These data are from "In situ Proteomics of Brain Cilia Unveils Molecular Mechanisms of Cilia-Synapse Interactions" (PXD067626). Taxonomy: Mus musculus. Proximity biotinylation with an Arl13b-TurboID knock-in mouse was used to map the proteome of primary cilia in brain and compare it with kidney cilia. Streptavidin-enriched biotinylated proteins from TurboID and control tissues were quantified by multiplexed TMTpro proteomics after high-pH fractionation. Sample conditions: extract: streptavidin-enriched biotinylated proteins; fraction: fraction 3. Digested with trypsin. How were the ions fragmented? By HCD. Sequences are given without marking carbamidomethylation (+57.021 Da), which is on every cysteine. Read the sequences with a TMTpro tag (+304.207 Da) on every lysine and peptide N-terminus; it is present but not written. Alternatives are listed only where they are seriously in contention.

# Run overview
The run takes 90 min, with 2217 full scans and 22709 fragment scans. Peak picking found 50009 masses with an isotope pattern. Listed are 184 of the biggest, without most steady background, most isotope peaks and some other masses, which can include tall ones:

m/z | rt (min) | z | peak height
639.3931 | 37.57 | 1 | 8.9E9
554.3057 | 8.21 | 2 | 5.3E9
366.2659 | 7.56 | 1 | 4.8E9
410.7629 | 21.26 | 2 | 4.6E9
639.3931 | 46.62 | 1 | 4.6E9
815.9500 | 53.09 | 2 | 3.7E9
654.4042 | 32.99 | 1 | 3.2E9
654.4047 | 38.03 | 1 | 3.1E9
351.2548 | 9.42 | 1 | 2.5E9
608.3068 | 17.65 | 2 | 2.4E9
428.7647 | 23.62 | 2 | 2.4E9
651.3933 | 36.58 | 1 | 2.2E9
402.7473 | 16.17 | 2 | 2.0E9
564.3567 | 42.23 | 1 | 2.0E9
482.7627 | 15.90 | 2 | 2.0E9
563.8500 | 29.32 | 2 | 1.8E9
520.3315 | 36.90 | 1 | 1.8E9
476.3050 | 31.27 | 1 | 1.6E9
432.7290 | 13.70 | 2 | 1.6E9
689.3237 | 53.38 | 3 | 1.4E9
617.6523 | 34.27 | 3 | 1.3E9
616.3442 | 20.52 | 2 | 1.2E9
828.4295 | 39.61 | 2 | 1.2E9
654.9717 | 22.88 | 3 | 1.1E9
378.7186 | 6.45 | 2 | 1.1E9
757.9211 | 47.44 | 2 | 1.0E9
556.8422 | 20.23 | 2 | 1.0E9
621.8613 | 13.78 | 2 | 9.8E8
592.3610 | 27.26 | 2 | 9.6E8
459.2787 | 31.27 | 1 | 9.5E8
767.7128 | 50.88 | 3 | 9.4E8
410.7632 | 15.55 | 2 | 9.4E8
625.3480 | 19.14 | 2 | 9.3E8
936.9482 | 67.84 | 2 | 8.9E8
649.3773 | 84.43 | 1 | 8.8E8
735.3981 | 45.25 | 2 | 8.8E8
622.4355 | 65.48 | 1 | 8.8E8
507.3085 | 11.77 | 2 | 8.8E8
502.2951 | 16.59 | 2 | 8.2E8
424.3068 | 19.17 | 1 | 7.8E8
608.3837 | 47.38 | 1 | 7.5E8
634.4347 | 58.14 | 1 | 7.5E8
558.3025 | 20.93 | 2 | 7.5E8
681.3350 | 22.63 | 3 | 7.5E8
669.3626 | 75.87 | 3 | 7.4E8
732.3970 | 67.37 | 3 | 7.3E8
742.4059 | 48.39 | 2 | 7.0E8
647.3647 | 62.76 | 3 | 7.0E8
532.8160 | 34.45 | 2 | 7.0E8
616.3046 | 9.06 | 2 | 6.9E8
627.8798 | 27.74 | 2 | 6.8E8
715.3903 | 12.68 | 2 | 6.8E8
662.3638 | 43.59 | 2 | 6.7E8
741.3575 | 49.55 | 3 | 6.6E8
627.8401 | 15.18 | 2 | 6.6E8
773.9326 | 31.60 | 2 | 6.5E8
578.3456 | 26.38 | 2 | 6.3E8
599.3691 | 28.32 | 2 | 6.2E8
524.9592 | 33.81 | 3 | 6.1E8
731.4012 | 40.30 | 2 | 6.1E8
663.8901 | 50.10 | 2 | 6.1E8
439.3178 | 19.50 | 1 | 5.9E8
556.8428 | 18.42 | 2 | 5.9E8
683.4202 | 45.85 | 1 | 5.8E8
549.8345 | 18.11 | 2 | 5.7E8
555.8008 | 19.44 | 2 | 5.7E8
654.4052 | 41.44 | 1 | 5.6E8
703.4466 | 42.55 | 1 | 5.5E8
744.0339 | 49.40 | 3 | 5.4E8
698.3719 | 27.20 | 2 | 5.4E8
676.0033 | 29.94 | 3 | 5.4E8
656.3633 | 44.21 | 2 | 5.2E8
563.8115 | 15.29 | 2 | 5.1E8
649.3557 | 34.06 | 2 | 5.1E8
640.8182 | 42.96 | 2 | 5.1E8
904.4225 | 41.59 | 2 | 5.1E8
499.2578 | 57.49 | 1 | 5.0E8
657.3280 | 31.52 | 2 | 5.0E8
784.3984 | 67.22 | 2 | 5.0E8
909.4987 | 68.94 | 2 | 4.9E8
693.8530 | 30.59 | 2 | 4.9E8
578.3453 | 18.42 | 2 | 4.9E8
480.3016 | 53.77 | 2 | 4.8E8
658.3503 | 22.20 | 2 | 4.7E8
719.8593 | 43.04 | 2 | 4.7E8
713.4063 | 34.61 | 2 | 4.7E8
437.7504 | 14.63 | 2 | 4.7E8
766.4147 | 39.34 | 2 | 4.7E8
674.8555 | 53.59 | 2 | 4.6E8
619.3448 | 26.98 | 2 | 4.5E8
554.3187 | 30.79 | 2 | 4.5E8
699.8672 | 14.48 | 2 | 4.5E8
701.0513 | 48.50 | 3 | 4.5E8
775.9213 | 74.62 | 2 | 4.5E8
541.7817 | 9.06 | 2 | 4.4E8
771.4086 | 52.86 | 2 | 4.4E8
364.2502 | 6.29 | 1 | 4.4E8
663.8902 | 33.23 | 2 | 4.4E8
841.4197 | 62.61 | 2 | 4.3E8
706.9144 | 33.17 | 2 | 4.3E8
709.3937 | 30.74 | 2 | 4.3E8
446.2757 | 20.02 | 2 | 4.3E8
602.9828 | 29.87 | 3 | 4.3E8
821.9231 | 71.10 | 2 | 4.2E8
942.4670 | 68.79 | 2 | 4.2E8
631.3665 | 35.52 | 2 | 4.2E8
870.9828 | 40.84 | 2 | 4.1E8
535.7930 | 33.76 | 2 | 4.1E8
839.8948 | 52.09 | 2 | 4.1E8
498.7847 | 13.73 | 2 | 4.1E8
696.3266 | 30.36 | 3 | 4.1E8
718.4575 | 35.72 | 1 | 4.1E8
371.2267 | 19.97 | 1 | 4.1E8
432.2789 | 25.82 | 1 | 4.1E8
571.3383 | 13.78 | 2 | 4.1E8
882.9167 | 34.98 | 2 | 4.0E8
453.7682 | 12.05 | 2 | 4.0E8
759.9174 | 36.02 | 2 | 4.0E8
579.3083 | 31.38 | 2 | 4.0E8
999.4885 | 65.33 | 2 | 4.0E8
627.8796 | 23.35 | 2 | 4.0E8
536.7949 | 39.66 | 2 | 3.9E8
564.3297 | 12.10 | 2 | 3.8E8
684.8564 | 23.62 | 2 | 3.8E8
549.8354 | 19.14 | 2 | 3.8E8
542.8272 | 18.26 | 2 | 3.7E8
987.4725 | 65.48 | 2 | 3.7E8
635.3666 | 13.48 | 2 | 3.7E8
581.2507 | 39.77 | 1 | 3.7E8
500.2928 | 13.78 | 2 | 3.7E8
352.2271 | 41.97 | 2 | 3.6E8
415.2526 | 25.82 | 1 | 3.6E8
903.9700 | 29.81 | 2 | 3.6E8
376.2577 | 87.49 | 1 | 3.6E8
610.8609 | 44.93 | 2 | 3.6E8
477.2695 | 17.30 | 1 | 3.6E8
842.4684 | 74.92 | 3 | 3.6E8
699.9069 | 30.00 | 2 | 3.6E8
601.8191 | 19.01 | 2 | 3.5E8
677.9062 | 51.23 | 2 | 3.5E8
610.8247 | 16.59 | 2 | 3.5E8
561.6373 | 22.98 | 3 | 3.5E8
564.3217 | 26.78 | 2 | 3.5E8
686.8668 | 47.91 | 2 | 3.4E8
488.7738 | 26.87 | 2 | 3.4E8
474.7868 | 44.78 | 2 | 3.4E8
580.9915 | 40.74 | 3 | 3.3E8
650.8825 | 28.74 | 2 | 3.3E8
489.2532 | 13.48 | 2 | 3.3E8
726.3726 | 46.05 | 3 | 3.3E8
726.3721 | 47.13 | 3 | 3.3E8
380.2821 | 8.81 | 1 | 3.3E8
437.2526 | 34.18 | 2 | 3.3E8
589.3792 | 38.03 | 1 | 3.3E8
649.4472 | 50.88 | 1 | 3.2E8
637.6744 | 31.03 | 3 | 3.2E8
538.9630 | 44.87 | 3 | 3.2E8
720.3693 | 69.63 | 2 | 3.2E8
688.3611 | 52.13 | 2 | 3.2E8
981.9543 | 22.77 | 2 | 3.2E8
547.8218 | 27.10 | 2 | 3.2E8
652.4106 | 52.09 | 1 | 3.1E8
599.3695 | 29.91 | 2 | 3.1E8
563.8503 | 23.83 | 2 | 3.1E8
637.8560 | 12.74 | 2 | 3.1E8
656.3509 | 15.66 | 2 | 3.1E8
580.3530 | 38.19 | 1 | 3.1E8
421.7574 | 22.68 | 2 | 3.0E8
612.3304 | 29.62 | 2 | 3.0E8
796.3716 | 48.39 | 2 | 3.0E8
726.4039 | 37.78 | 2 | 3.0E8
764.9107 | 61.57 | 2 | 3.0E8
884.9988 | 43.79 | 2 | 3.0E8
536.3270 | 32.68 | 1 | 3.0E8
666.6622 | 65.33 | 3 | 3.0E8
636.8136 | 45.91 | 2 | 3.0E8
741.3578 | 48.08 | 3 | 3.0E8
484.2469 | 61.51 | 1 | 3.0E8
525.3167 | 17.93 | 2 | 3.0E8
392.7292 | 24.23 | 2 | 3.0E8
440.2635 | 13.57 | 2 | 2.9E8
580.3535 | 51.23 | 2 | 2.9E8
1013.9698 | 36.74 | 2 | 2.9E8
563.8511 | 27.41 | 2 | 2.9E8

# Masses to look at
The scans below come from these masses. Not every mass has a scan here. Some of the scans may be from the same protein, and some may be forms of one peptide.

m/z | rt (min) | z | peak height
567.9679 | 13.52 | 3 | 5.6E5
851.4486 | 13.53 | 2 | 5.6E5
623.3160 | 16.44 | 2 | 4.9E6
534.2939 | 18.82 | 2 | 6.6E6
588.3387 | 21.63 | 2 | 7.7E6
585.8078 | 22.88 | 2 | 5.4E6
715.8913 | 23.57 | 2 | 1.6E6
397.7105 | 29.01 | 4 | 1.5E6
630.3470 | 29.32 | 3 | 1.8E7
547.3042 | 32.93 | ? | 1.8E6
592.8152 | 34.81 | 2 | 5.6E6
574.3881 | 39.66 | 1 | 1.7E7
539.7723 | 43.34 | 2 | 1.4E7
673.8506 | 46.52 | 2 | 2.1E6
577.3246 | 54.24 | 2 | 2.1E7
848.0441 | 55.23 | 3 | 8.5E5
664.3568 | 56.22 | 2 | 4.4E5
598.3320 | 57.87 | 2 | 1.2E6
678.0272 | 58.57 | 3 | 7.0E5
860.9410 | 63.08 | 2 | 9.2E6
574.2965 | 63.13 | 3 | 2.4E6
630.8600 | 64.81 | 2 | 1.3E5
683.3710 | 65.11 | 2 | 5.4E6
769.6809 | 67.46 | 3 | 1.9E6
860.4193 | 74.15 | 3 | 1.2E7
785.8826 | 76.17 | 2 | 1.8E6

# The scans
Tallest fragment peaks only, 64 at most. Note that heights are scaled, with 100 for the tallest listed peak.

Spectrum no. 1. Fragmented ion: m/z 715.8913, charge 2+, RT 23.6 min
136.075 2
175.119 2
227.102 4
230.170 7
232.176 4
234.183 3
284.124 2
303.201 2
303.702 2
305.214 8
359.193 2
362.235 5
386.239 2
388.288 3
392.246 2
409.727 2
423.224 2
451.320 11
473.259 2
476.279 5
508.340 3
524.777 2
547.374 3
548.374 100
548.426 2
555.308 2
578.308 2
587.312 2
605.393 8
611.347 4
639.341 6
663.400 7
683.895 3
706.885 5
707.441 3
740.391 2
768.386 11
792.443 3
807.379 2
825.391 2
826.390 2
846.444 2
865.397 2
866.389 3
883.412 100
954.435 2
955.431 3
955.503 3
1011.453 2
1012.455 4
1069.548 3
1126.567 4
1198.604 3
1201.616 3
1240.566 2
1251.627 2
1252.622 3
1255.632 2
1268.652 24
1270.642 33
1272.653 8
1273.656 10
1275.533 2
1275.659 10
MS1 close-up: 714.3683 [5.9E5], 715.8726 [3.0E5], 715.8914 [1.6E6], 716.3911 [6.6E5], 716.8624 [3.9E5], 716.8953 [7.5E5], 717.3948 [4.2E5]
Peak labels:
548.374,y2
883.412,b5
768.386,b4
451.320,y1
305.214,whole tag
663.400,y3
639.341,b3
476.279,b2
362.235,b1
706.885,parent-H2O²⁺
611.347,a3
792.443,y4
866.389,b5-NH3
955.503,y5
1069.548,y6
136.075,imm Y
740.391,a4
865.397,b5-H2O
Sequence: GNYEDPK
Conf.: very high, 99%
From: General transcription factor 3C polypeptide 1 (Gtf3c1, Q8K284)

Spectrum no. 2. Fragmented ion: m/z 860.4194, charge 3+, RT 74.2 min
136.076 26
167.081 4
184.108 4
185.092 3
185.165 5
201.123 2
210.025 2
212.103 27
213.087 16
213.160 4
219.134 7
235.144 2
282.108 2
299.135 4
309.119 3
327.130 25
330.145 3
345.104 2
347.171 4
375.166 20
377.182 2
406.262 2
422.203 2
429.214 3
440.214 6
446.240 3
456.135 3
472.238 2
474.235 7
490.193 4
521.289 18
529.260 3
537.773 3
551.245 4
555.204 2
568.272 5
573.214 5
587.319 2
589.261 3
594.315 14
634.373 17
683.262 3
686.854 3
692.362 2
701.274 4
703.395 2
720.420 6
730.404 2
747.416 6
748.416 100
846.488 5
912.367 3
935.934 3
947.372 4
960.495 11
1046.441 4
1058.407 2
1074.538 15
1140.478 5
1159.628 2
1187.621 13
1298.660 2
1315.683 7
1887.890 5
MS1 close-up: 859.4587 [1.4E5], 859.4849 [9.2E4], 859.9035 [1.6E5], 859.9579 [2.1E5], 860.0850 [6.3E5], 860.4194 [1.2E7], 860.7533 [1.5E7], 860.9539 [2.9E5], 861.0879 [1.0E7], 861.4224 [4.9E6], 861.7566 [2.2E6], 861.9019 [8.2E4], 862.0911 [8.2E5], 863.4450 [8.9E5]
Peak labels:
748.416,b4
212.103,int. NP
136.076,imm Y
327.130,int. NPD
375.166,int. PNY
521.289,b2
634.373,b3
213.087,int. PD
1074.538,b7
1187.621,b8
960.495,b6
219.134,y2
474.235,int. PNYV
1315.683,b9
440.214,int. DLNP
720.420,a4
185.165,int. VL-CO
1887.890,b15
568.272,int. PDNLQ
184.108,int. NP-CO
490.193,int. DPNY
213.160,int. VL
185.092,int. PD-CO
587.319,int. PNYVL
730.404,b4-H2O
201.123,y2-H2O
345.104,int. GGDD
692.362,y6
1298.660,b9-NH3
1159.628,a8
406.262,b1
377.182,int. NYV
Sequence: TDLNPDNLQGGDDLDPNYVLS
Conf.: very high, 99%
From: Creatine kinase B-type (Ckb, Q04447)

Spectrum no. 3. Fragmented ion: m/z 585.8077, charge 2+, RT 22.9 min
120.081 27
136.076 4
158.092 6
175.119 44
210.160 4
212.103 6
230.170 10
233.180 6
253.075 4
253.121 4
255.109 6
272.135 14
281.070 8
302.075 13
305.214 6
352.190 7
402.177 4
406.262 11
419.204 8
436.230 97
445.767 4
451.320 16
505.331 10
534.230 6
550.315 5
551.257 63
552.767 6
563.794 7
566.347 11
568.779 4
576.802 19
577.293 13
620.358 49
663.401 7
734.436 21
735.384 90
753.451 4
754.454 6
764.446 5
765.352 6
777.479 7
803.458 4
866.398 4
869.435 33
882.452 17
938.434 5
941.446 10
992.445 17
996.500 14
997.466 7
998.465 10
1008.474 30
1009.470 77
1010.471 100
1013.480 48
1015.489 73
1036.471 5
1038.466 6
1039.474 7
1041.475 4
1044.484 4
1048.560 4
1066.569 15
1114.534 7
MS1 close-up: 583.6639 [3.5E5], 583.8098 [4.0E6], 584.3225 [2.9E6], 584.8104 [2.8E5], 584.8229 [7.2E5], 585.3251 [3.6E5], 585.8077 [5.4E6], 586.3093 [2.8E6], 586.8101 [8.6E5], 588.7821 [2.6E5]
Peak labels:
436.230,y3
735.384,b4
551.257,y4
620.358,b3
175.119,y1
120.081,imm F
576.802,parent-H2O²⁺
882.452,b5
996.500,b6
272.135,y2-NH3
577.293,parent-NH3²⁺
406.262,b1
505.331,b2
419.204,y3-NH3
158.092,y1-NH3
534.230,y4-NH3
765.352,y6
305.214,whole tag
Sequence: TVDDFNR
Conf.: very high, 99%
From: A-type potassium channel modulatory protein DPP6 (Dpp6, Q9Z218)

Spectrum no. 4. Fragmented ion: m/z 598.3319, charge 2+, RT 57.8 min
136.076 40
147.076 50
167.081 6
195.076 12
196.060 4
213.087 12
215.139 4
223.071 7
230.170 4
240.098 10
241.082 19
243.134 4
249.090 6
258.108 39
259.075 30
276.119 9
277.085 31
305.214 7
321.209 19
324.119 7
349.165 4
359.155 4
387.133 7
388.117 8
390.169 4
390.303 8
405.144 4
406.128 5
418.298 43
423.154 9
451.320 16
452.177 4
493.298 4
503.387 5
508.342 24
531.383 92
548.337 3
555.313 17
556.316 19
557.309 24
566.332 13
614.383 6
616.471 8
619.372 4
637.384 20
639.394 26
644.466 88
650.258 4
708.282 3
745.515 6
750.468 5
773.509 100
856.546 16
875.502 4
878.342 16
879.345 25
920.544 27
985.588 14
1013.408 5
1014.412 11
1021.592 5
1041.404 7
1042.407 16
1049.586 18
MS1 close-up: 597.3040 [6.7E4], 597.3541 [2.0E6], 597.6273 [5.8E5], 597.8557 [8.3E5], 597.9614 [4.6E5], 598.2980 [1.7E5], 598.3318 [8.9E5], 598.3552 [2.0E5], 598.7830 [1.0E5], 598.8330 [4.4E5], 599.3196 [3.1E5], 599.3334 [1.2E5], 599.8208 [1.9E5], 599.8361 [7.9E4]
Peak labels:
773.509,b4
531.383,b2
644.466,b3
147.076,y1
418.298,b1
258.108,y2-H2O
277.085,int. EM(+15.99)
259.075,int. EM(+15.99)-H2O
920.544,b5
1049.586,b6
856.546,b5-CH4SO
985.588,b6-CH4SO
566.332,parent-CH4SO²⁺
423.154,y3
276.119,y2
390.303,a1
616.471,a3
305.214,whole tag
249.090,int. EM(+15.99)-CO
745.515,a4
503.387,a2
406.128,y3-NH3
1021.592,a6
243.134,int. IE
390.169,int. IEM(+15.99)
215.139,int. IE-CO
359.155,y3-CH4SO
405.144,y3-H2O
Sequence: LLIEM(+15.99)EQ
Conf.: very high, 99%
From: Creatine kinase B-type (Ckb, Q04447)

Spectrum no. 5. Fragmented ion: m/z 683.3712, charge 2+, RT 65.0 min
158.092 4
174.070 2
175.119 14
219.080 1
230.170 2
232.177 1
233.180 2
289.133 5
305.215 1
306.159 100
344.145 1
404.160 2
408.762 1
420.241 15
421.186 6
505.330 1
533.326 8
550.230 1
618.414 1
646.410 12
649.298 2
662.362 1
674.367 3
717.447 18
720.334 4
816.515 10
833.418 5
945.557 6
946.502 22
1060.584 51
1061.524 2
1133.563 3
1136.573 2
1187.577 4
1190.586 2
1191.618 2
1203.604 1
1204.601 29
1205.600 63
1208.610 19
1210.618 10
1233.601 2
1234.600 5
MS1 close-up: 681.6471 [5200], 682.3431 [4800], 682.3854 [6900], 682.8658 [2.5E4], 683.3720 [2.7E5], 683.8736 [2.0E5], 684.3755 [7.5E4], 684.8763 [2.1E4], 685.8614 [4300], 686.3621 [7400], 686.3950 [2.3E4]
Peak labels:
306.159,y2
1060.584,b7
946.502,y8
717.447,b4
420.241,b1
175.119,y1
646.410,b3
816.515,b5
533.326,b2
945.557,b6
421.186,y3
289.133,y2-NH3
833.418,y7
158.092,y1-NH3
720.334,y6
674.367,parent-H2O²⁺
1191.618,b8
404.160,y3-NH3
649.298,y5
505.330,a2
550.230,y4
344.145,int. VED
305.215,whole tag
618.414,a3
Sequence: DILAVEDMR
Conf.: very high, 99%
From: Ubiquitin carboxyl-terminal hydrolase 25 (Usp25, P57080)

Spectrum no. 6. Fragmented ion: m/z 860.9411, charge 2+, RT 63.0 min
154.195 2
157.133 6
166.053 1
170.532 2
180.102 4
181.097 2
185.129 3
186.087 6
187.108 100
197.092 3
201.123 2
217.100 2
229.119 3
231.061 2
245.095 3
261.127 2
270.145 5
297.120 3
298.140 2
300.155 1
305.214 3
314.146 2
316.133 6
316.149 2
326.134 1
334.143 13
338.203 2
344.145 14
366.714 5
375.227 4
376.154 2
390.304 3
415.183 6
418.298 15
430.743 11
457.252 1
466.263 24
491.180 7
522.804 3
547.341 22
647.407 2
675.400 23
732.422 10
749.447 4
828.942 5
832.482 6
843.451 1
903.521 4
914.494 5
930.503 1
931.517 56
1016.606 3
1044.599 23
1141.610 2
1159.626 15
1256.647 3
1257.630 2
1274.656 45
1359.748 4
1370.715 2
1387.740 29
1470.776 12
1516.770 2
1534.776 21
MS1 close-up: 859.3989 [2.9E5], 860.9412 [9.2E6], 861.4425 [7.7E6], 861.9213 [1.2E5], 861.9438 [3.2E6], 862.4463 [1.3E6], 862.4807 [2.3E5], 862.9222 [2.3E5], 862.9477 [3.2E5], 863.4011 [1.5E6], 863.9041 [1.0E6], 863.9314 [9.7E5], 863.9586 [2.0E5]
Peak labels:
187.108,y2
931.517,b6
1274.656,b9
1387.740,b10
675.400,b3
1044.599,b7
547.341,b2
1534.776,b11
1159.626,b8
418.298,b1
344.145,int. IDD
334.143,y3
1470.776,b11-CH4SO
732.422,b4
491.180,int. DDLM(+15.99)
316.133,y3-H2O
415.183,int. AIDD
157.133,int. AI-CO
186.087,int. QG
828.942,parent-CH4SO²⁺
270.145,y3-CH4SO
914.494,b6-NH3
903.521,a6
1359.748,a10
390.304,a1
1016.606,a7
245.095,int. M(+15.99)P
305.214,whole tag
1256.647,b9-H2O
229.119,int. ID
185.129,int. AI
261.127,int. LM(+15.99)
376.154,int. DLM(+15.99)
201.123,int. ID-CO
647.407,a3
1257.630,b9-NH3
1516.770,b11-H2O
217.100,int. M(+15.99)P-CO
231.061,int. DD
314.146,int. QGQ
1141.610,b8-H2O
1370.715,b10-NH3
300.155,int. AID
843.451,b5-NH3
Sequence: LEQGQAIDDLM(+15.99)PA
Conf.: very high, 99%
From: Creatine kinase B-type (Ckb, Q04447)

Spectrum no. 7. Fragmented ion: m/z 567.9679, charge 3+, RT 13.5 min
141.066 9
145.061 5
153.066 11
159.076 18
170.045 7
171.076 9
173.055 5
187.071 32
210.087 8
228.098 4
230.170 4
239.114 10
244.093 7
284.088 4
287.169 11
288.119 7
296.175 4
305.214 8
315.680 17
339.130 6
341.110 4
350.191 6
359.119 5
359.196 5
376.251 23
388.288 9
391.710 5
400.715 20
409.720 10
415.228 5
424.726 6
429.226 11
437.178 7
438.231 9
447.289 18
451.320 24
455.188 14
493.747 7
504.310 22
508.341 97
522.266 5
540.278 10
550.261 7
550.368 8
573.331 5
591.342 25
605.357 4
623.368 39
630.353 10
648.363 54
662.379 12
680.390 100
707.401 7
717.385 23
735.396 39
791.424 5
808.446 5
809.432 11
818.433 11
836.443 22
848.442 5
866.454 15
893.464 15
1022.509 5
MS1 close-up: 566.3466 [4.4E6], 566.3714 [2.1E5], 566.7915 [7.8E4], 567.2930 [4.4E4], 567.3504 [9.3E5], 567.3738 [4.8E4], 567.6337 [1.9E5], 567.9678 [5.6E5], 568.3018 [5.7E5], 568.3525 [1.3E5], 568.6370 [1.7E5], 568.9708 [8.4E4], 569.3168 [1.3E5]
Peak labels:
680.390,y4
508.341,y2
648.363,b5
623.368,y3
735.396,b6
187.071,int. GE
591.342,b4
451.320,y1
717.385,b6-H2O
376.251,b1
504.310,b3
836.443,b7
447.289,b2
159.076,int. TG
893.464,b8
866.454,y6
662.379,y4-H2O
809.432,y5
818.433,b7-H2O
630.353,b5-H2O
141.066,int. TG-H2O
305.214,whole tag
707.401,a6
244.093,int. GEG
288.119,int. TGE
424.726,y6-H2O²⁺
808.446,a7
573.331,b4-H2O
848.442,y6-H2O
145.061,int. GS
359.119,int. GEGD
791.424,y5-H2O
173.055,int. GD
1022.509,b9
605.357,y3-H2O
Sequence: AAGSGSTGEGDGK
Conf.: very high, 99%
From: 26S proteasome non-ATPase regulatory subunit 3 (Psmd3, P14685)

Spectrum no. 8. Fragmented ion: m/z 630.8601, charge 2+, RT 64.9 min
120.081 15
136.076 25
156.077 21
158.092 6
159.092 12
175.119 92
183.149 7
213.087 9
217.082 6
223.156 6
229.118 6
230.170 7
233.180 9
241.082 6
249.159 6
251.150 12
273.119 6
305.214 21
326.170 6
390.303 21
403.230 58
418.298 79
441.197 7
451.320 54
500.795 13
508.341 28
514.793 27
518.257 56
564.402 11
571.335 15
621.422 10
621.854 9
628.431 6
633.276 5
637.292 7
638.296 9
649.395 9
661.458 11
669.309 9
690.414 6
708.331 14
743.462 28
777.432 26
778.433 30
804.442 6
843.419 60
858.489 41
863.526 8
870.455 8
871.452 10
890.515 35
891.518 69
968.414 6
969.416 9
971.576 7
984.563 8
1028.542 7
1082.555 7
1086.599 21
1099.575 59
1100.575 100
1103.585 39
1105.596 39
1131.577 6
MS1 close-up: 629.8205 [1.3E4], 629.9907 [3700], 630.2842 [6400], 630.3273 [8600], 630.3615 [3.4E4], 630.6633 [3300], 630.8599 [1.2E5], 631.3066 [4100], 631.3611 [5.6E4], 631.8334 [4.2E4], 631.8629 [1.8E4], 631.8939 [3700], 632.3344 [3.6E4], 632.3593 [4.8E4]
Peak labels:
175.119,y1
418.298,b1
843.419,y7
403.230,y3
518.257,y4
858.489,b5
743.462,b4
390.303,a1
305.214,whole tag
1086.599,b7
621.854,parent-H2O²⁺
669.309,int. PLDDLD
441.197,int. PLDD
971.576,b6
326.170,int. PLD
158.092,y1-NH3
628.431,b3
273.119,y2-NH3
Sequence: LPLDDLDR
Conf.: very high, 99%
From: Nuclear pore complex protein Nup107 (Nup107, Q8BH74)

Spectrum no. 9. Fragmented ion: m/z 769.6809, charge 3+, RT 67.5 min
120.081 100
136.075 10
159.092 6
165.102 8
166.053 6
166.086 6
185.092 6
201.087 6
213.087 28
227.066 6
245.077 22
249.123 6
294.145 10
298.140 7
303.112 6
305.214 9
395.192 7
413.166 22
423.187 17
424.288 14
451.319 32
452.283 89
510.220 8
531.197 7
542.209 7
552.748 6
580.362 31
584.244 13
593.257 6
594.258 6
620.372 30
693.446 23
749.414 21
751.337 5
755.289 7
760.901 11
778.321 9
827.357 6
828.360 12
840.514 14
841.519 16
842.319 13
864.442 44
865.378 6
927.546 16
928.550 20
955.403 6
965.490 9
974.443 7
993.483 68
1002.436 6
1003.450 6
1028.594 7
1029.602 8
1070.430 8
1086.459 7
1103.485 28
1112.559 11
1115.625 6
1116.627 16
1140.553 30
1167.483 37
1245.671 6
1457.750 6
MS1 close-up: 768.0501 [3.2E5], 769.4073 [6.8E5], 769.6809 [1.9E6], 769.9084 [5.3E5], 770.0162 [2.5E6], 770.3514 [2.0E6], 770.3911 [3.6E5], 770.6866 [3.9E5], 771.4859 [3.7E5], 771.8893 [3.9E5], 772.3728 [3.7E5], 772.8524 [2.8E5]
Peak labels:
120.081,imm F
452.283,b1
993.483,b6
864.442,b5
1167.483,y10
1140.553,b7
620.372,b3
213.087,int. PD
1103.485,y10-CH4SO
245.077,int. ED
413.166,int. PAED
749.414,b4
424.288,a1
842.319,y7
584.244,y10²⁺
1112.559,a7
305.214,whole tag
965.490,a6
778.321,y7-CH4SO
1070.430,y9
755.289,y6
298.140,int. PAE
531.197,y4
542.209,int. PAEDE
166.053,y1
201.087,int. AE
185.092,int. PD-CO
227.066,int. ED-H2O
303.112,y2
955.403,y8
Sequence: FPAEDEFPDLSSHNNHM(+15.99)
Conf.: very high, 98%
From: Creatine kinase B-type (Ckb, Q04447)

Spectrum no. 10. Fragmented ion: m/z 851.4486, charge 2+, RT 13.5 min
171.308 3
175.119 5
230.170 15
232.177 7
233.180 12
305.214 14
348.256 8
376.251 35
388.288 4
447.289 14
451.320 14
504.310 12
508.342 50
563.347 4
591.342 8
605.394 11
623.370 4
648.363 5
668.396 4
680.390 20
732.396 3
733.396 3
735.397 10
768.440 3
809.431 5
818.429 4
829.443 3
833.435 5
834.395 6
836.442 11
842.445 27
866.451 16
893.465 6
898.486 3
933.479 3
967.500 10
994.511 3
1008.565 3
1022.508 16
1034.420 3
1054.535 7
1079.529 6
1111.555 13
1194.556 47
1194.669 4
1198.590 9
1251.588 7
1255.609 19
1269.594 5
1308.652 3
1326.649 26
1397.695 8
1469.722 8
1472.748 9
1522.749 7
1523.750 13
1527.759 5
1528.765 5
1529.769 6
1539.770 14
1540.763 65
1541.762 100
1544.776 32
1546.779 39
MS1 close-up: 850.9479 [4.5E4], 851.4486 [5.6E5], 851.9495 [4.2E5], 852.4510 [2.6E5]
The same neutral mass as scan 7, in a different charge state and at about the same time. Shared peaks include scan 7's b8, b9, y1, y2, y3, y4, y5 and y6.
Peak labels:
508.342,y2
1194.556,b11
376.251,b1
842.445,parent-H2O²⁺
1326.649,y12
680.390,y4
1255.609,y11
1022.508,b9
866.451,y6
451.320,y1
447.289,b2
305.214,whole tag
1111.555,y9
504.310,b3
836.442,b7
735.397,b6
967.500,y7
1198.590,y10
348.256,a1
591.342,b4
1251.588,b12
1054.535,y8
893.465,b8
1079.529,b10
648.363,b5
809.431,y5
623.370,y3
563.347,a4
818.429,b7-H2O
994.511,a9
Sequence: AAGSGSTGEGDGK
Conf.: very high, 99%
From: 26S proteasome non-ATPase regulatory subunit 3 (Psmd3, P14685)

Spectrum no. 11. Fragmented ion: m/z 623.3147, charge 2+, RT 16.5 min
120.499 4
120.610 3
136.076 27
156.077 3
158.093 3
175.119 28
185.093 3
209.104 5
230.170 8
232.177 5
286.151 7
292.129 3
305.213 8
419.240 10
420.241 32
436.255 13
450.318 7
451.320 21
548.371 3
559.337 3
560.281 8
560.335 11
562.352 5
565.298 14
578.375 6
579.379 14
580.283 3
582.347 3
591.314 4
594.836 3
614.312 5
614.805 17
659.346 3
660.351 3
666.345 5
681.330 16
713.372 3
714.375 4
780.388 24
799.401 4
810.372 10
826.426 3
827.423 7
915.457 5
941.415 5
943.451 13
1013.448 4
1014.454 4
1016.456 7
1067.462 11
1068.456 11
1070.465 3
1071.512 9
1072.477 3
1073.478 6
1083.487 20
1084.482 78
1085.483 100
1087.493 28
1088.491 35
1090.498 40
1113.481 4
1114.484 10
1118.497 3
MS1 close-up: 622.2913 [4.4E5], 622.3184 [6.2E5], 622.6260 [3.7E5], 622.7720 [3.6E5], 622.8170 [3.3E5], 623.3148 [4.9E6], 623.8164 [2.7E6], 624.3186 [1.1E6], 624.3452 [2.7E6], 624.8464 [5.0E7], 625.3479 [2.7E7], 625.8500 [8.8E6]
Peak labels:
175.119,y1
136.076,imm Y
780.388,b4
614.805,parent-NH3²⁺
681.330,y5
565.298,b2
943.451,b5
436.255,b1
810.372,y6
1071.512,b6
305.213,whole tag
286.151,y2-NH3
666.345,b3
614.312,parent-H2O²⁺
915.457,a5
158.093,y1-NH3
580.283,y4
Sequence: METNYQR
Conf.: very high, 99%
From: Elongator complex protein 1 (Elp1, Q7TT37)

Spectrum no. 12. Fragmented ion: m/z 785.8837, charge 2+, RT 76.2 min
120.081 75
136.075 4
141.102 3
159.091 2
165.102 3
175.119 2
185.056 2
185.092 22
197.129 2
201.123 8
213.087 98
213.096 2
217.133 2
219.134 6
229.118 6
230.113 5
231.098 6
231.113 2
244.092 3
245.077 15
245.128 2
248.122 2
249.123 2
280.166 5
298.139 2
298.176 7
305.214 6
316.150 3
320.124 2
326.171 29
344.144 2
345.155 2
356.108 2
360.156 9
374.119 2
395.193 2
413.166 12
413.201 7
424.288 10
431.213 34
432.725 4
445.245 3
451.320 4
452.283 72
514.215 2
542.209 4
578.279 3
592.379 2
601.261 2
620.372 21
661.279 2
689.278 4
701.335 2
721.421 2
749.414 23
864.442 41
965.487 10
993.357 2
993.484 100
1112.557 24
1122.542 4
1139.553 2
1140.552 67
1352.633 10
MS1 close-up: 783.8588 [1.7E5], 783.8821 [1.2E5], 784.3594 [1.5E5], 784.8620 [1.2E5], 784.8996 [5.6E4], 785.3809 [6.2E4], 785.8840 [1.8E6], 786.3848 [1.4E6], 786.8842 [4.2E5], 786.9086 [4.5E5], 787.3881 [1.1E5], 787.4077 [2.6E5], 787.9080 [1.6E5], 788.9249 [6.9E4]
Compared with scan 9, this peptide measures about 736.27 Da lighter. The peaks in common include scan 9's b1, b3, b4, b5, b6 and b7. Shifted by that mass: scan 9's y8 to 219.134 (y2 here), y10 to 431.213 (y4 here).
Peak labels:
993.484,b6
213.087,int. PD
120.081,imm F
452.283,b1
1140.552,b7
864.442,b5
431.213,y4
326.171,int. PDL
1112.557,a7
749.414,b4
185.092,int. PD-CO
620.372,b3
245.077,int. ED
413.166,int. PAED
965.487,a6
1352.633,b9
424.288,a1
360.156,int. FPD
201.123,y2-H2O
413.201,y4-H2O
229.118,int. DL
219.134,y2
305.214,whole tag
1122.542,b7-H2O
689.278,int. PAEDEF
542.209,int. PAEDE
578.279,y5
316.150,y3-H2O
298.139,int. PAE
374.119,int. EDE
217.133,int. FP-CO
721.421,a4
592.379,a3
245.128,int. FP
356.108,int. EDE-H2O
Sequence: FPAEDEFPDLS
Conf.: very high, 99%
From: Creatine kinase B-type (Ckb, Q04447)

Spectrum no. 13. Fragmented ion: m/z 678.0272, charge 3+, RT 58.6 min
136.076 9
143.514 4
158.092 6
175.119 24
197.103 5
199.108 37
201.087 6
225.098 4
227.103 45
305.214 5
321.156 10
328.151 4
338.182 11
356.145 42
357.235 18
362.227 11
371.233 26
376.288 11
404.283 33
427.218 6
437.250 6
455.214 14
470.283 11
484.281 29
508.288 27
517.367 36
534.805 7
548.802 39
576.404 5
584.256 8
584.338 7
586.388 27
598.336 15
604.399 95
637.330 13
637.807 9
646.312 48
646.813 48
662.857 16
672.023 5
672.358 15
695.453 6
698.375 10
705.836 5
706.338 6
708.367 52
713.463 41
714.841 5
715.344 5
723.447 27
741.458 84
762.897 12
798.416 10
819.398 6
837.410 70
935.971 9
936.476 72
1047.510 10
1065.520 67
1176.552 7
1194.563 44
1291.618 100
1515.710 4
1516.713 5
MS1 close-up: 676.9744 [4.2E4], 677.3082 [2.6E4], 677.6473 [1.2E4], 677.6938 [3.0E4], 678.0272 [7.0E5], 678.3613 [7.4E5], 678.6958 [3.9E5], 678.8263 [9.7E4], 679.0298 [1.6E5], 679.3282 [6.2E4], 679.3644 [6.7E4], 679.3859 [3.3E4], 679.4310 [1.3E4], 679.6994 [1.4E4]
Peak labels:
1291.618,y11
604.399,b3
741.458,b4
936.476,y8
837.410,y7
1065.520,y9
708.367,y6
646.813,y11²⁺+i
646.312,y11²⁺
227.103,int. PE
1194.563,y10
356.145,int. PEE
713.463,a4
548.802,b7²⁺
199.108,int. PE-CO
517.367,b2
404.283,b1
484.281,b6²⁺
586.388,b3-H2O
508.288,y4
723.447,b4-H2O
371.233,b4²⁺
175.119,y1
662.857,b9²⁺
598.336,b8²⁺
672.358,parent-NH3³⁺
455.214,int. PEEV
637.330,y5
762.897,b11²⁺
362.227,b4-H2O²⁺
338.182,y2
376.288,a1
798.416,b12²⁺
321.156,y2-NH3
1047.510,y9-H2O
698.375,b10²⁺
136.076,imm Y
584.256,int. PEEVE
1176.552,y10-H2O
706.338,y12-H2O²⁺+i
819.398,y7-H2O
201.087,int. EA
437.250,y3
158.092,y1-NH3
705.836,y12-H2O²⁺
576.404,a3
672.023,parent-H2O³⁺
197.103,int. SH-CO
1516.713,y13+i
715.344,y12²⁺+i
714.841,y12²⁺
305.214,whole tag
1515.710,y13
225.098,int. SH
Sequence: VLSHPEEVEAEAVYR
Conf.: very high, 99%
From: Dihydropyrimidinase-related protein 4 (Dpysl4, O35098)

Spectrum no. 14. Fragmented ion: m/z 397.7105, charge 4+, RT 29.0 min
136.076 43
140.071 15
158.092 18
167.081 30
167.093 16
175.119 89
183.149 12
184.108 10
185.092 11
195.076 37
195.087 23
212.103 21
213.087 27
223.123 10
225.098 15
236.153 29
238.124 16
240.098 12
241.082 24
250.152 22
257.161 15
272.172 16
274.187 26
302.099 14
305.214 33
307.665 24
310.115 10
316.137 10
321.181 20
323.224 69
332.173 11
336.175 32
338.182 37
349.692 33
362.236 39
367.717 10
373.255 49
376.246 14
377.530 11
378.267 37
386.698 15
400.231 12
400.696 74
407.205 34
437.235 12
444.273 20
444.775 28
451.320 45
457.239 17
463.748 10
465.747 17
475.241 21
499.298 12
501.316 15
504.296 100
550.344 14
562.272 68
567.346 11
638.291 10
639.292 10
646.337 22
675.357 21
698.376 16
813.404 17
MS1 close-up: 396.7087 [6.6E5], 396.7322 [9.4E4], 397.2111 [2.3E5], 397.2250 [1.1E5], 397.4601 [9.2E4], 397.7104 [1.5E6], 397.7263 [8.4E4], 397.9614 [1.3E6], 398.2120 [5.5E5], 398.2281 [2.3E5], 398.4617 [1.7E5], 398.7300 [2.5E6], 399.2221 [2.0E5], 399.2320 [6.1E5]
Peak labels:
175.119,y1
400.696,b5²⁺
562.272,y4
136.076,imm Y
362.236,b1
338.182,y2
305.214,whole tag
336.175,b4²⁺
307.665,b3²⁺
250.152,b2²⁺
475.241,y3
675.357,y5
158.092,y1-NH3
457.239,b6²⁺
238.124,y3²⁺
302.099,int. DGE
499.298,b2
310.115,int. HDG
Sequence: GHDGELISHYR
Conf.: very high, 99%
From: Ubiquitin carboxyl-terminal hydrolase 25 (Usp25, P57080)

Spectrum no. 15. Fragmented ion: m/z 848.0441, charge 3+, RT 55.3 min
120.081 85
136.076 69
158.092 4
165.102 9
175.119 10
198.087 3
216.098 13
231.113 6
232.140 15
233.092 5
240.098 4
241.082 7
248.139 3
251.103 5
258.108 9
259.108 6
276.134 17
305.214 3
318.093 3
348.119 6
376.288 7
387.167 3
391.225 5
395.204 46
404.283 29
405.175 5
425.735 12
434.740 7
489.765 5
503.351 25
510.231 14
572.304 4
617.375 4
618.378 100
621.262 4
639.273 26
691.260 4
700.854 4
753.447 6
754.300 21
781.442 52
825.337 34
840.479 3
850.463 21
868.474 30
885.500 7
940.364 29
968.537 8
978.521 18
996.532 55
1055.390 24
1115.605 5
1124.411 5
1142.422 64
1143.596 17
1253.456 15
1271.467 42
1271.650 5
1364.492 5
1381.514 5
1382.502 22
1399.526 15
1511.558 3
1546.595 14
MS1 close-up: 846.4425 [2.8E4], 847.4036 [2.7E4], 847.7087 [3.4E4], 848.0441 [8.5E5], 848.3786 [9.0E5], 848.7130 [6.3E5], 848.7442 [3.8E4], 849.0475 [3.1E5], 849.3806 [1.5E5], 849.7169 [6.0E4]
Peak labels:
618.378,b3
120.081,imm F
136.076,imm Y
1142.422,y10
996.532,b6
781.442,b4
395.204,y3
1271.467,y11
825.337,y7
868.474,b5
404.283,b1
940.364,y8
639.273,y5
503.351,b2
1055.390,y9
1382.502,y12-NH3
754.300,y6
850.463,b5-H2O
978.521,b6-H2O
276.134,int. QF
1143.596,b7
1253.456,y11-H2O
232.140,y2
1399.526,y12
1546.595,y13
510.231,y4
216.098,int. SQ
175.119,y1
258.108,int. QE
968.537,a6
376.288,a1
753.447,a4
1124.411,y10-H2O
1381.514,y12-H2O
1271.650,b8
251.103,int. YS
233.092,int. YS-H2O
405.175,int. FQE
1115.605,a7
621.262,y5-H2O
691.260,y12-H2O²⁺
158.092,y1-NH3
240.098,int. QE-H2O
840.479,a5
318.093,int. SDD
305.214,whole tag
198.087,int. SQ-H2O
248.139,int. QF-CO
387.167,int. FQE-H2O
Sequence: VVDYSQFQESDDADEDYGR
Conf.: very high, 99%
From: Nuclear ubiquitous casein and cyclin-dependent kinase substrate 1 (Nucks1, Q80XU3)

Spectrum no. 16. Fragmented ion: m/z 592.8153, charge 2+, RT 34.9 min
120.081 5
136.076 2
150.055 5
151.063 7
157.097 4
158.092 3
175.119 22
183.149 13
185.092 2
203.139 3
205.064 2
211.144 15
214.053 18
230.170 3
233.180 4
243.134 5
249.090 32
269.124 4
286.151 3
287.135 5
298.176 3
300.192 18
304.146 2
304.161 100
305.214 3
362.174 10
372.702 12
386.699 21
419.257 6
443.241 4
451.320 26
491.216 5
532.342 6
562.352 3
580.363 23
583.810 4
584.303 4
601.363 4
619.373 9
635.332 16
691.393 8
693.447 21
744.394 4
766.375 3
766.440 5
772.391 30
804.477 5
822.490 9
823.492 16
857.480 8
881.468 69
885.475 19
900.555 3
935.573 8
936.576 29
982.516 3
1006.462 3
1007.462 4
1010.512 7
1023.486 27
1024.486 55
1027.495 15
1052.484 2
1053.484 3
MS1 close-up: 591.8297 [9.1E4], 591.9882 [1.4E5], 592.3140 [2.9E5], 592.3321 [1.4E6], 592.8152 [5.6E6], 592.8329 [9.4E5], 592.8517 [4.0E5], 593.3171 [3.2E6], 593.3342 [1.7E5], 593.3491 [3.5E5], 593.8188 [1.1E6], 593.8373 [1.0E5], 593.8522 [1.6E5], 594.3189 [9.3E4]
Peak labels:
304.161,y2
881.468,b5
175.119,y1
619.373,b3
1010.512,b6
532.342,b2
419.257,b1
287.135,y2-NH3
120.081,imm F
766.440,b4
583.810,parent-H2O²⁺
584.303,parent-NH3²⁺
601.363,b3-H2O
305.214,whole tag
286.151,y2-H2O
766.375,y6
158.092,y1-NH3
982.516,a6
Sequence: NLSFDER
Conf.: very high, 99%
From: Ubiquitin carboxyl-terminal hydrolase 25 (Usp25, P57080)

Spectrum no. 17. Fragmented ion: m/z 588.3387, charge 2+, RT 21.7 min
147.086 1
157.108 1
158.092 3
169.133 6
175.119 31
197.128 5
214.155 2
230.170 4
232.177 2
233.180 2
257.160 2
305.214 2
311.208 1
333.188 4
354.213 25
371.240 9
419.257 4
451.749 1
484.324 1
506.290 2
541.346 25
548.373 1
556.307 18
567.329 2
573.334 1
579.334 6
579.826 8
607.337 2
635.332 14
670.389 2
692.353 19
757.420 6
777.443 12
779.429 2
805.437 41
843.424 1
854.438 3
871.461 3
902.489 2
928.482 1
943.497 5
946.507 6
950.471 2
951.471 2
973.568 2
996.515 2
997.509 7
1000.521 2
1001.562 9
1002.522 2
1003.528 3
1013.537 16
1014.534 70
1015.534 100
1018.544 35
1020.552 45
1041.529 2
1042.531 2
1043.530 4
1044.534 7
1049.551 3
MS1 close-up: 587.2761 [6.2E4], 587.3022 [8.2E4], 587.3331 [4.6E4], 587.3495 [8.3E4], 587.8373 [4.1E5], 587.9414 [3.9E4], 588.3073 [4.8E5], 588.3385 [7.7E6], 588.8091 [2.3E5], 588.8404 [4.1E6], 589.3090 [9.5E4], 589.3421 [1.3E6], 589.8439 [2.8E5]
Peak labels:
805.437,b5
175.119,y1
541.346,y5
354.213,y3-NH3
692.353,b4
635.332,b3
777.443,a5
371.240,y3
1001.562,b7
579.826,parent-NH3²⁺
757.420,y7
579.334,parent-H2O²⁺
419.257,b1
158.092,y1-NH3
607.337,a3
670.389,y6
973.568,a7
257.160,y2-NH3
506.290,b2
902.489,b6
305.214,whole tag
157.108,y1-H2O
484.324,y4
Sequence: NSEGIPVR
Conf.: very high, 99%
From: Elongator complex protein 1 (Elp1, Q7TT37)

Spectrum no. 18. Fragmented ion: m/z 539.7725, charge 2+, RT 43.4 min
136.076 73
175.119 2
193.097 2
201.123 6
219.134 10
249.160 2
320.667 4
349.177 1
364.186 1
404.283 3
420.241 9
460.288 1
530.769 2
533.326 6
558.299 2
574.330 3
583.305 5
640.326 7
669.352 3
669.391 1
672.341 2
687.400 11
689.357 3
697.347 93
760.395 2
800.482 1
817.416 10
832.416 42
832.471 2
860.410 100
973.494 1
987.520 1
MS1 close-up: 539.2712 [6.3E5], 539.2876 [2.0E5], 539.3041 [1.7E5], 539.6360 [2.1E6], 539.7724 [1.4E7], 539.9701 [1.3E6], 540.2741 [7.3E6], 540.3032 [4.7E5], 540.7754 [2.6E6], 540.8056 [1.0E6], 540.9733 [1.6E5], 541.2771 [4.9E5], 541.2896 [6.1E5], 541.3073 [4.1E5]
Peak labels:
860.410,b5
697.347,b4
136.076,imm Y
832.416,a5
219.134,y2
420.241,b1
640.326,b3
201.123,y2-H2O
583.305,b2
669.352,a4
530.769,parent-H2O²⁺
973.494,b6
364.186,y3-H2O
Sequence: DYGGYLS
Conf.: very high, 99%
From: A-type potassium channel modulatory protein DPP6 (Dpp6, Q9Z218)

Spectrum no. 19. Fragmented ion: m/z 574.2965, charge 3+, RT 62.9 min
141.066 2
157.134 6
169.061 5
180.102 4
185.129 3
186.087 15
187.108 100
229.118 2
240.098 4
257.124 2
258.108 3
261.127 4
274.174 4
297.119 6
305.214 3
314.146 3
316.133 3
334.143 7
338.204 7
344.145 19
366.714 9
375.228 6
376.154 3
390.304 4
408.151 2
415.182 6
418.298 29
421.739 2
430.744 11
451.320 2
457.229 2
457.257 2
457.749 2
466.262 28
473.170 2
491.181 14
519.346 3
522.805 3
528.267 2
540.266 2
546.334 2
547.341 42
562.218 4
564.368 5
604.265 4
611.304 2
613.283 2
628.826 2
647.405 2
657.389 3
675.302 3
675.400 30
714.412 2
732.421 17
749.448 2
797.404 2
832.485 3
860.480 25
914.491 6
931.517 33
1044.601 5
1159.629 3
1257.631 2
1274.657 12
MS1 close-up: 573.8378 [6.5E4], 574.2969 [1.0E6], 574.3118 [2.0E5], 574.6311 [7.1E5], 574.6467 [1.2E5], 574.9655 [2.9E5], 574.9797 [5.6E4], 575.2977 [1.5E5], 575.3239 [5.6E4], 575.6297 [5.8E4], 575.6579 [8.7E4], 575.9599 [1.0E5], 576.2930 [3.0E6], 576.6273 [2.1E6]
The same neutral mass as scan 6, in a different charge state and at about the same time. The peaks in common include scan 6's b3, b4, b6, b7, b8, b9, y2 and y3.
Peak labels:
187.108,y2
547.341,b2
931.517,b6
675.400,b3
418.298,b1
860.480,b5
344.145,int. IDD
732.421,b4
186.087,int. QG
491.181,int. DDLM(+15.99)
1274.657,b9
334.143,y3
415.182,int. AIDD
157.134,int. AI-CO
914.491,b6-NH3
1044.601,b7
261.127,int. LM(+15.99)
240.098,int. EQ-H2O
390.304,a1
376.154,int. DLM(+15.99)
305.214,whole tag
832.485,a5
1159.629,b8
657.389,b3-H2O
316.133,y3-H2O
314.146,int. QGQ
519.346,a2
185.129,int. AI
258.108,int. EQ
613.283,y6-CH4SO
797.404,y8-CH4SO
714.412,b4-H2O
1257.631,b9-NH3
229.118,int. ID
647.405,a3
257.124,int. GQA
457.229,int. IDDL
Sequence: LEQGQAIDDLM(+15.99)PA
Conf.: very high, 99%
From: Creatine kinase B-type (Ckb, Q04447)

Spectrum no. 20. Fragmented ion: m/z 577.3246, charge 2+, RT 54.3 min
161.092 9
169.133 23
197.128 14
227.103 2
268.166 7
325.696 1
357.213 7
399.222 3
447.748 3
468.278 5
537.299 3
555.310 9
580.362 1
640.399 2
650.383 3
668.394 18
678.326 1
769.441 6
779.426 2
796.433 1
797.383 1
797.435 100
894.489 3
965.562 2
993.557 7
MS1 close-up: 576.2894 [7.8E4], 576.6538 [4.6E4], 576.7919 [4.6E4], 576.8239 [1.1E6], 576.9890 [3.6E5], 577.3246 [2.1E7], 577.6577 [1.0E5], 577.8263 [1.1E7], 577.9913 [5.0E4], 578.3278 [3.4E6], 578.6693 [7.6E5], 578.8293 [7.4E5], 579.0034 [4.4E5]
Peak labels:
797.435,b4
169.133,int. PV-CO
668.394,b3
197.128,int. PV
555.310,b2
161.092,y2
357.213,y4
268.166,int. PVA
993.557,b6
769.441,a4
468.278,b1
537.299,b2-H2O
650.383,b3-H2O
894.489,b5
640.399,a3
965.562,a6
779.426,b4-H2O
227.103,int. EP
Sequence: YSLEPVAA
Conf.: very high, 99%
From: Phosphoglycerate kinase 1 (Pgk1, P09411)

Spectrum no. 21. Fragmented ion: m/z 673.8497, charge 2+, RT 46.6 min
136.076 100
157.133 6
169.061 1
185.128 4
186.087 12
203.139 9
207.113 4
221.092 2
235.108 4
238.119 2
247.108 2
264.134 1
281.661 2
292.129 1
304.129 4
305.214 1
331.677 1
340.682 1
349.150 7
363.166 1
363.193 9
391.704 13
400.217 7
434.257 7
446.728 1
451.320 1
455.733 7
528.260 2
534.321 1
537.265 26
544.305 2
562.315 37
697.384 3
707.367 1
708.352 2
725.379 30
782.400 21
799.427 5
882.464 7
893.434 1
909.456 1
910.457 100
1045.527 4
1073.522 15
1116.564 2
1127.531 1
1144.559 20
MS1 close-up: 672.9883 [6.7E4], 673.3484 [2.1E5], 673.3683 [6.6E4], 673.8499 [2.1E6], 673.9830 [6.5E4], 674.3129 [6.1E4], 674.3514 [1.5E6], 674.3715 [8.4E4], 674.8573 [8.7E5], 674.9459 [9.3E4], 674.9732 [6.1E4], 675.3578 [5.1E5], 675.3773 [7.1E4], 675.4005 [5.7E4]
Peak labels:
910.457,b5
136.076,imm Y
562.315,b2
725.379,b3
782.400,b4
1144.559,b7
1073.522,b6
186.087,int. GQ
203.139,y2
434.257,b1
882.464,a5
349.150,int. QYG
235.108,int. YA
185.128,y2-H2O
207.113,int. YA-CO
1045.527,a6
697.384,a3
708.352,b3-NH3
1116.564,a7
221.092,int. YG
544.305,b2-H2O
264.134,int. QY-CO
534.321,a2
893.434,b5-NH3
292.129,int. QY
305.214,whole tag
1127.531,b7-NH3
707.367,b3-H2O
363.166,int. QYA
Sequence: EQYGQYALA
Conf.: very high, 99%
From: Desmoglein-1 (DSG1, Q02413, Homo sapiens), a common contaminant

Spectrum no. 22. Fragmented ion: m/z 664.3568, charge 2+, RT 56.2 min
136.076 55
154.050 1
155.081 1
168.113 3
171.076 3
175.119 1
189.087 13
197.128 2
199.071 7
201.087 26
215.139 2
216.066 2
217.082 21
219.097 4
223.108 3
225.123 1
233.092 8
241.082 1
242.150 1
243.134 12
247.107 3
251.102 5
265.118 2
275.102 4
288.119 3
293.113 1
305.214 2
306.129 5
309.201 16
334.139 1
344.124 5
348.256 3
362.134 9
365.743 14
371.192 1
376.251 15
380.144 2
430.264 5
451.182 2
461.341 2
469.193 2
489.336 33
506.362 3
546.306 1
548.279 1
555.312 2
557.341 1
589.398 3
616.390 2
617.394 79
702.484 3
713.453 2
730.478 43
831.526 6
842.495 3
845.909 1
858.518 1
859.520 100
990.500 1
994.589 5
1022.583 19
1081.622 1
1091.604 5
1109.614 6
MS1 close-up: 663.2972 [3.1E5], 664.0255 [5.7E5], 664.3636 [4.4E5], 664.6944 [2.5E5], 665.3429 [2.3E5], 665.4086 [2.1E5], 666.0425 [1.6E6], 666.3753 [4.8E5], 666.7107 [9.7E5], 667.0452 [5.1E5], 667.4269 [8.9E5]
Peak labels:
859.520,b5
617.394,b3
136.076,imm Y
730.478,b4
489.336,b2
201.087,y2-H2O
217.082,int. SE
1022.583,b6
376.251,b1
189.087,int. SE-CO
243.134,int. LE
362.134,int. EYS-H2O
233.092,int. YS-H2O
199.071,int. SE-H2O
1109.614,b7
831.526,a5
251.102,int. YS
306.129,y3
1091.604,b7-H2O
994.589,a6
219.097,y2
275.102,int. EY-H2O
288.119,y3-H2O
702.484,a4
348.256,a1
842.495,b5-NH3
223.108,int. YS-CO
589.398,a3
469.193,y4
265.118,int. EY-CO
380.144,int. EYS
451.182,y4-H2O
461.341,a2
713.453,b4-NH3
305.214,whole tag
215.139,int. LE-CO
371.192,int. QLE
225.123,int. LE-H2O
242.150,int. IQ
293.113,int. EY
1081.622,a7
Sequence: AIQLEYSEA
Conf.: very high, 99%
From: 26S proteasome non-ATPase regulatory subunit 3 (Psmd3, P14685)

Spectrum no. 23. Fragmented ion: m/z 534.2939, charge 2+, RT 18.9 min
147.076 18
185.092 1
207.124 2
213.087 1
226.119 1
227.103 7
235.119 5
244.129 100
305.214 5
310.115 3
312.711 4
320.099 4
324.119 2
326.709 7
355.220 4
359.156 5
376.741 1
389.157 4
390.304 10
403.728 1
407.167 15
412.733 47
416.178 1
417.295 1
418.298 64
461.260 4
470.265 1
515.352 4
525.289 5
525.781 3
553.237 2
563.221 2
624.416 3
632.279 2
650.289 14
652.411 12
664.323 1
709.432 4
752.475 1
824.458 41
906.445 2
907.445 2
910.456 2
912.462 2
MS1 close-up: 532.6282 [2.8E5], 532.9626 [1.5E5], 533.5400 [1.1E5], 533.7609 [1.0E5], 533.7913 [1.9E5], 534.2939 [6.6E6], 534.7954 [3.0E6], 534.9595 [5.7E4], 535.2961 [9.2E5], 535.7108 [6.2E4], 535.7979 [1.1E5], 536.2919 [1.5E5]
Peak labels:
244.129,y2
418.298,b1
412.733,b5²⁺
824.458,b5
147.076,y1
407.167,int. PHGD
650.289,y6
652.411,b3
390.304,a1
227.103,y2-NH3
235.119,int. PH
525.289,parent-H2O²⁺
305.214,whole tag
359.156,y3
461.260,b6²⁺
709.432,b4
515.352,b2
355.220,b4²⁺
310.115,int. HGD
624.416,a3
525.781,parent-NH3²⁺
632.279,y6-H2O
553.237,y5
207.124,int. PH-CO
213.087,int. DP
403.728,b5-H2O²⁺
226.119,y2-H2O
416.178,y4
185.092,int. DP-CO
Sequence: IPHGDPQ
Conf.: very high, 99%
From: A-type potassium channel modulatory protein DPP6 (Dpp6, Q9Z218)

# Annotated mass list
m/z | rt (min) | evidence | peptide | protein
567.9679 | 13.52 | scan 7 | AAGSGSTGEGDGK | Psmd3
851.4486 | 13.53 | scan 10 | AAGSGSTGEGDGK | Psmd3
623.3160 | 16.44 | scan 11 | METNYQR | Elp1
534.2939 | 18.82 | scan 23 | IPHGDPQ | Dpp6
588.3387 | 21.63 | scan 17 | NSEGIPVR | Elp1
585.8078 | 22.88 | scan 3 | TVDDFNR | Dpp6
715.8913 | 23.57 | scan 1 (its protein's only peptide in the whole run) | GNYEDPK | Gtf3c1 (rests on one peptide)
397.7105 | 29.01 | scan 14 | GHDGELISHYR | Usp25
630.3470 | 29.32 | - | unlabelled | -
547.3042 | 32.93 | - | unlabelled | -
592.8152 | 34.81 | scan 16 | NLSFDER | Usp25
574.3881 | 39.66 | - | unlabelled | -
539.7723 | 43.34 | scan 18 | DYGGYLS | Dpp6
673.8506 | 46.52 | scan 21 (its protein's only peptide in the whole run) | EQYGQYALA | DSG1 of Homo sapiens, a contaminant (rests on one peptide)
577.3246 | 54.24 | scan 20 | YSLEPVAA | Pgk1
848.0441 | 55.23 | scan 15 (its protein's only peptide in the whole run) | VVDYSQFQESDDADEDYGR | Nucks1 (rests on one peptide)
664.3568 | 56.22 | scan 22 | AIQLEYSEA | Psmd3
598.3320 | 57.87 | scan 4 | LLIEM(+15.99)EQ | Ckb
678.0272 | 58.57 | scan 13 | VLSHPEEVEAEAVYR | Dpysl4
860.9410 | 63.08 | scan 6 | LEQGQAIDDLM(+15.99)PA | Ckb
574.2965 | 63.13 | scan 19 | LEQGQAIDDLM(+15.99)PA | Ckb
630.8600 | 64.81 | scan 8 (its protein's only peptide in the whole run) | LPLDDLDR | Nup107 (rests on one peptide)
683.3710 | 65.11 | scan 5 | DILAVEDMR | Usp25
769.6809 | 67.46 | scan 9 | FPAEDEFPDLSSHNNHM(+15.99) | Ckb
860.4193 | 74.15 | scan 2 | TDLNPDNLQGGDDLDPNYVLS | Ckb
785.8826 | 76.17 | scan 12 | FPAEDEFPDLS | Ckb

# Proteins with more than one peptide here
- Scans 2, 4, 6, 9, 12 and 19: 5 peptides of Creatine kinase B-type (Ckb, Q04447). These scans cover residues 14-30, 108-128, 359-365 and 367-379 of its 381 residues.
- Scans 3, 18 and 23: 3 peptides of A-type potassium channel modulatory protein DPP6 (Dpp6, Q9Z218). These scans cover residues 163-169, 458-464 and 651-657 of its 804 residues.
- Scans 5, 14 and 16: 3 peptides of Ubiquitin carboxyl-terminal hydrolase 25 (Usp25, P57080). These scans cover residues 833-839, 918-928 and 978-986 of its 1055 residues.
- Scans 7, 10 and 22: 2 peptides of 26S proteasome non-ATPase regulatory subunit 3 (Psmd3, P14685). These scans cover residues 40-52 and 293-301 of its 530 residues.
- Scans 11 and 17: 2 peptides of Elongator complex protein 1 (Elp1, Q7TT37). These scans cover residues 596-603 and 928-934 of its 1333 residues.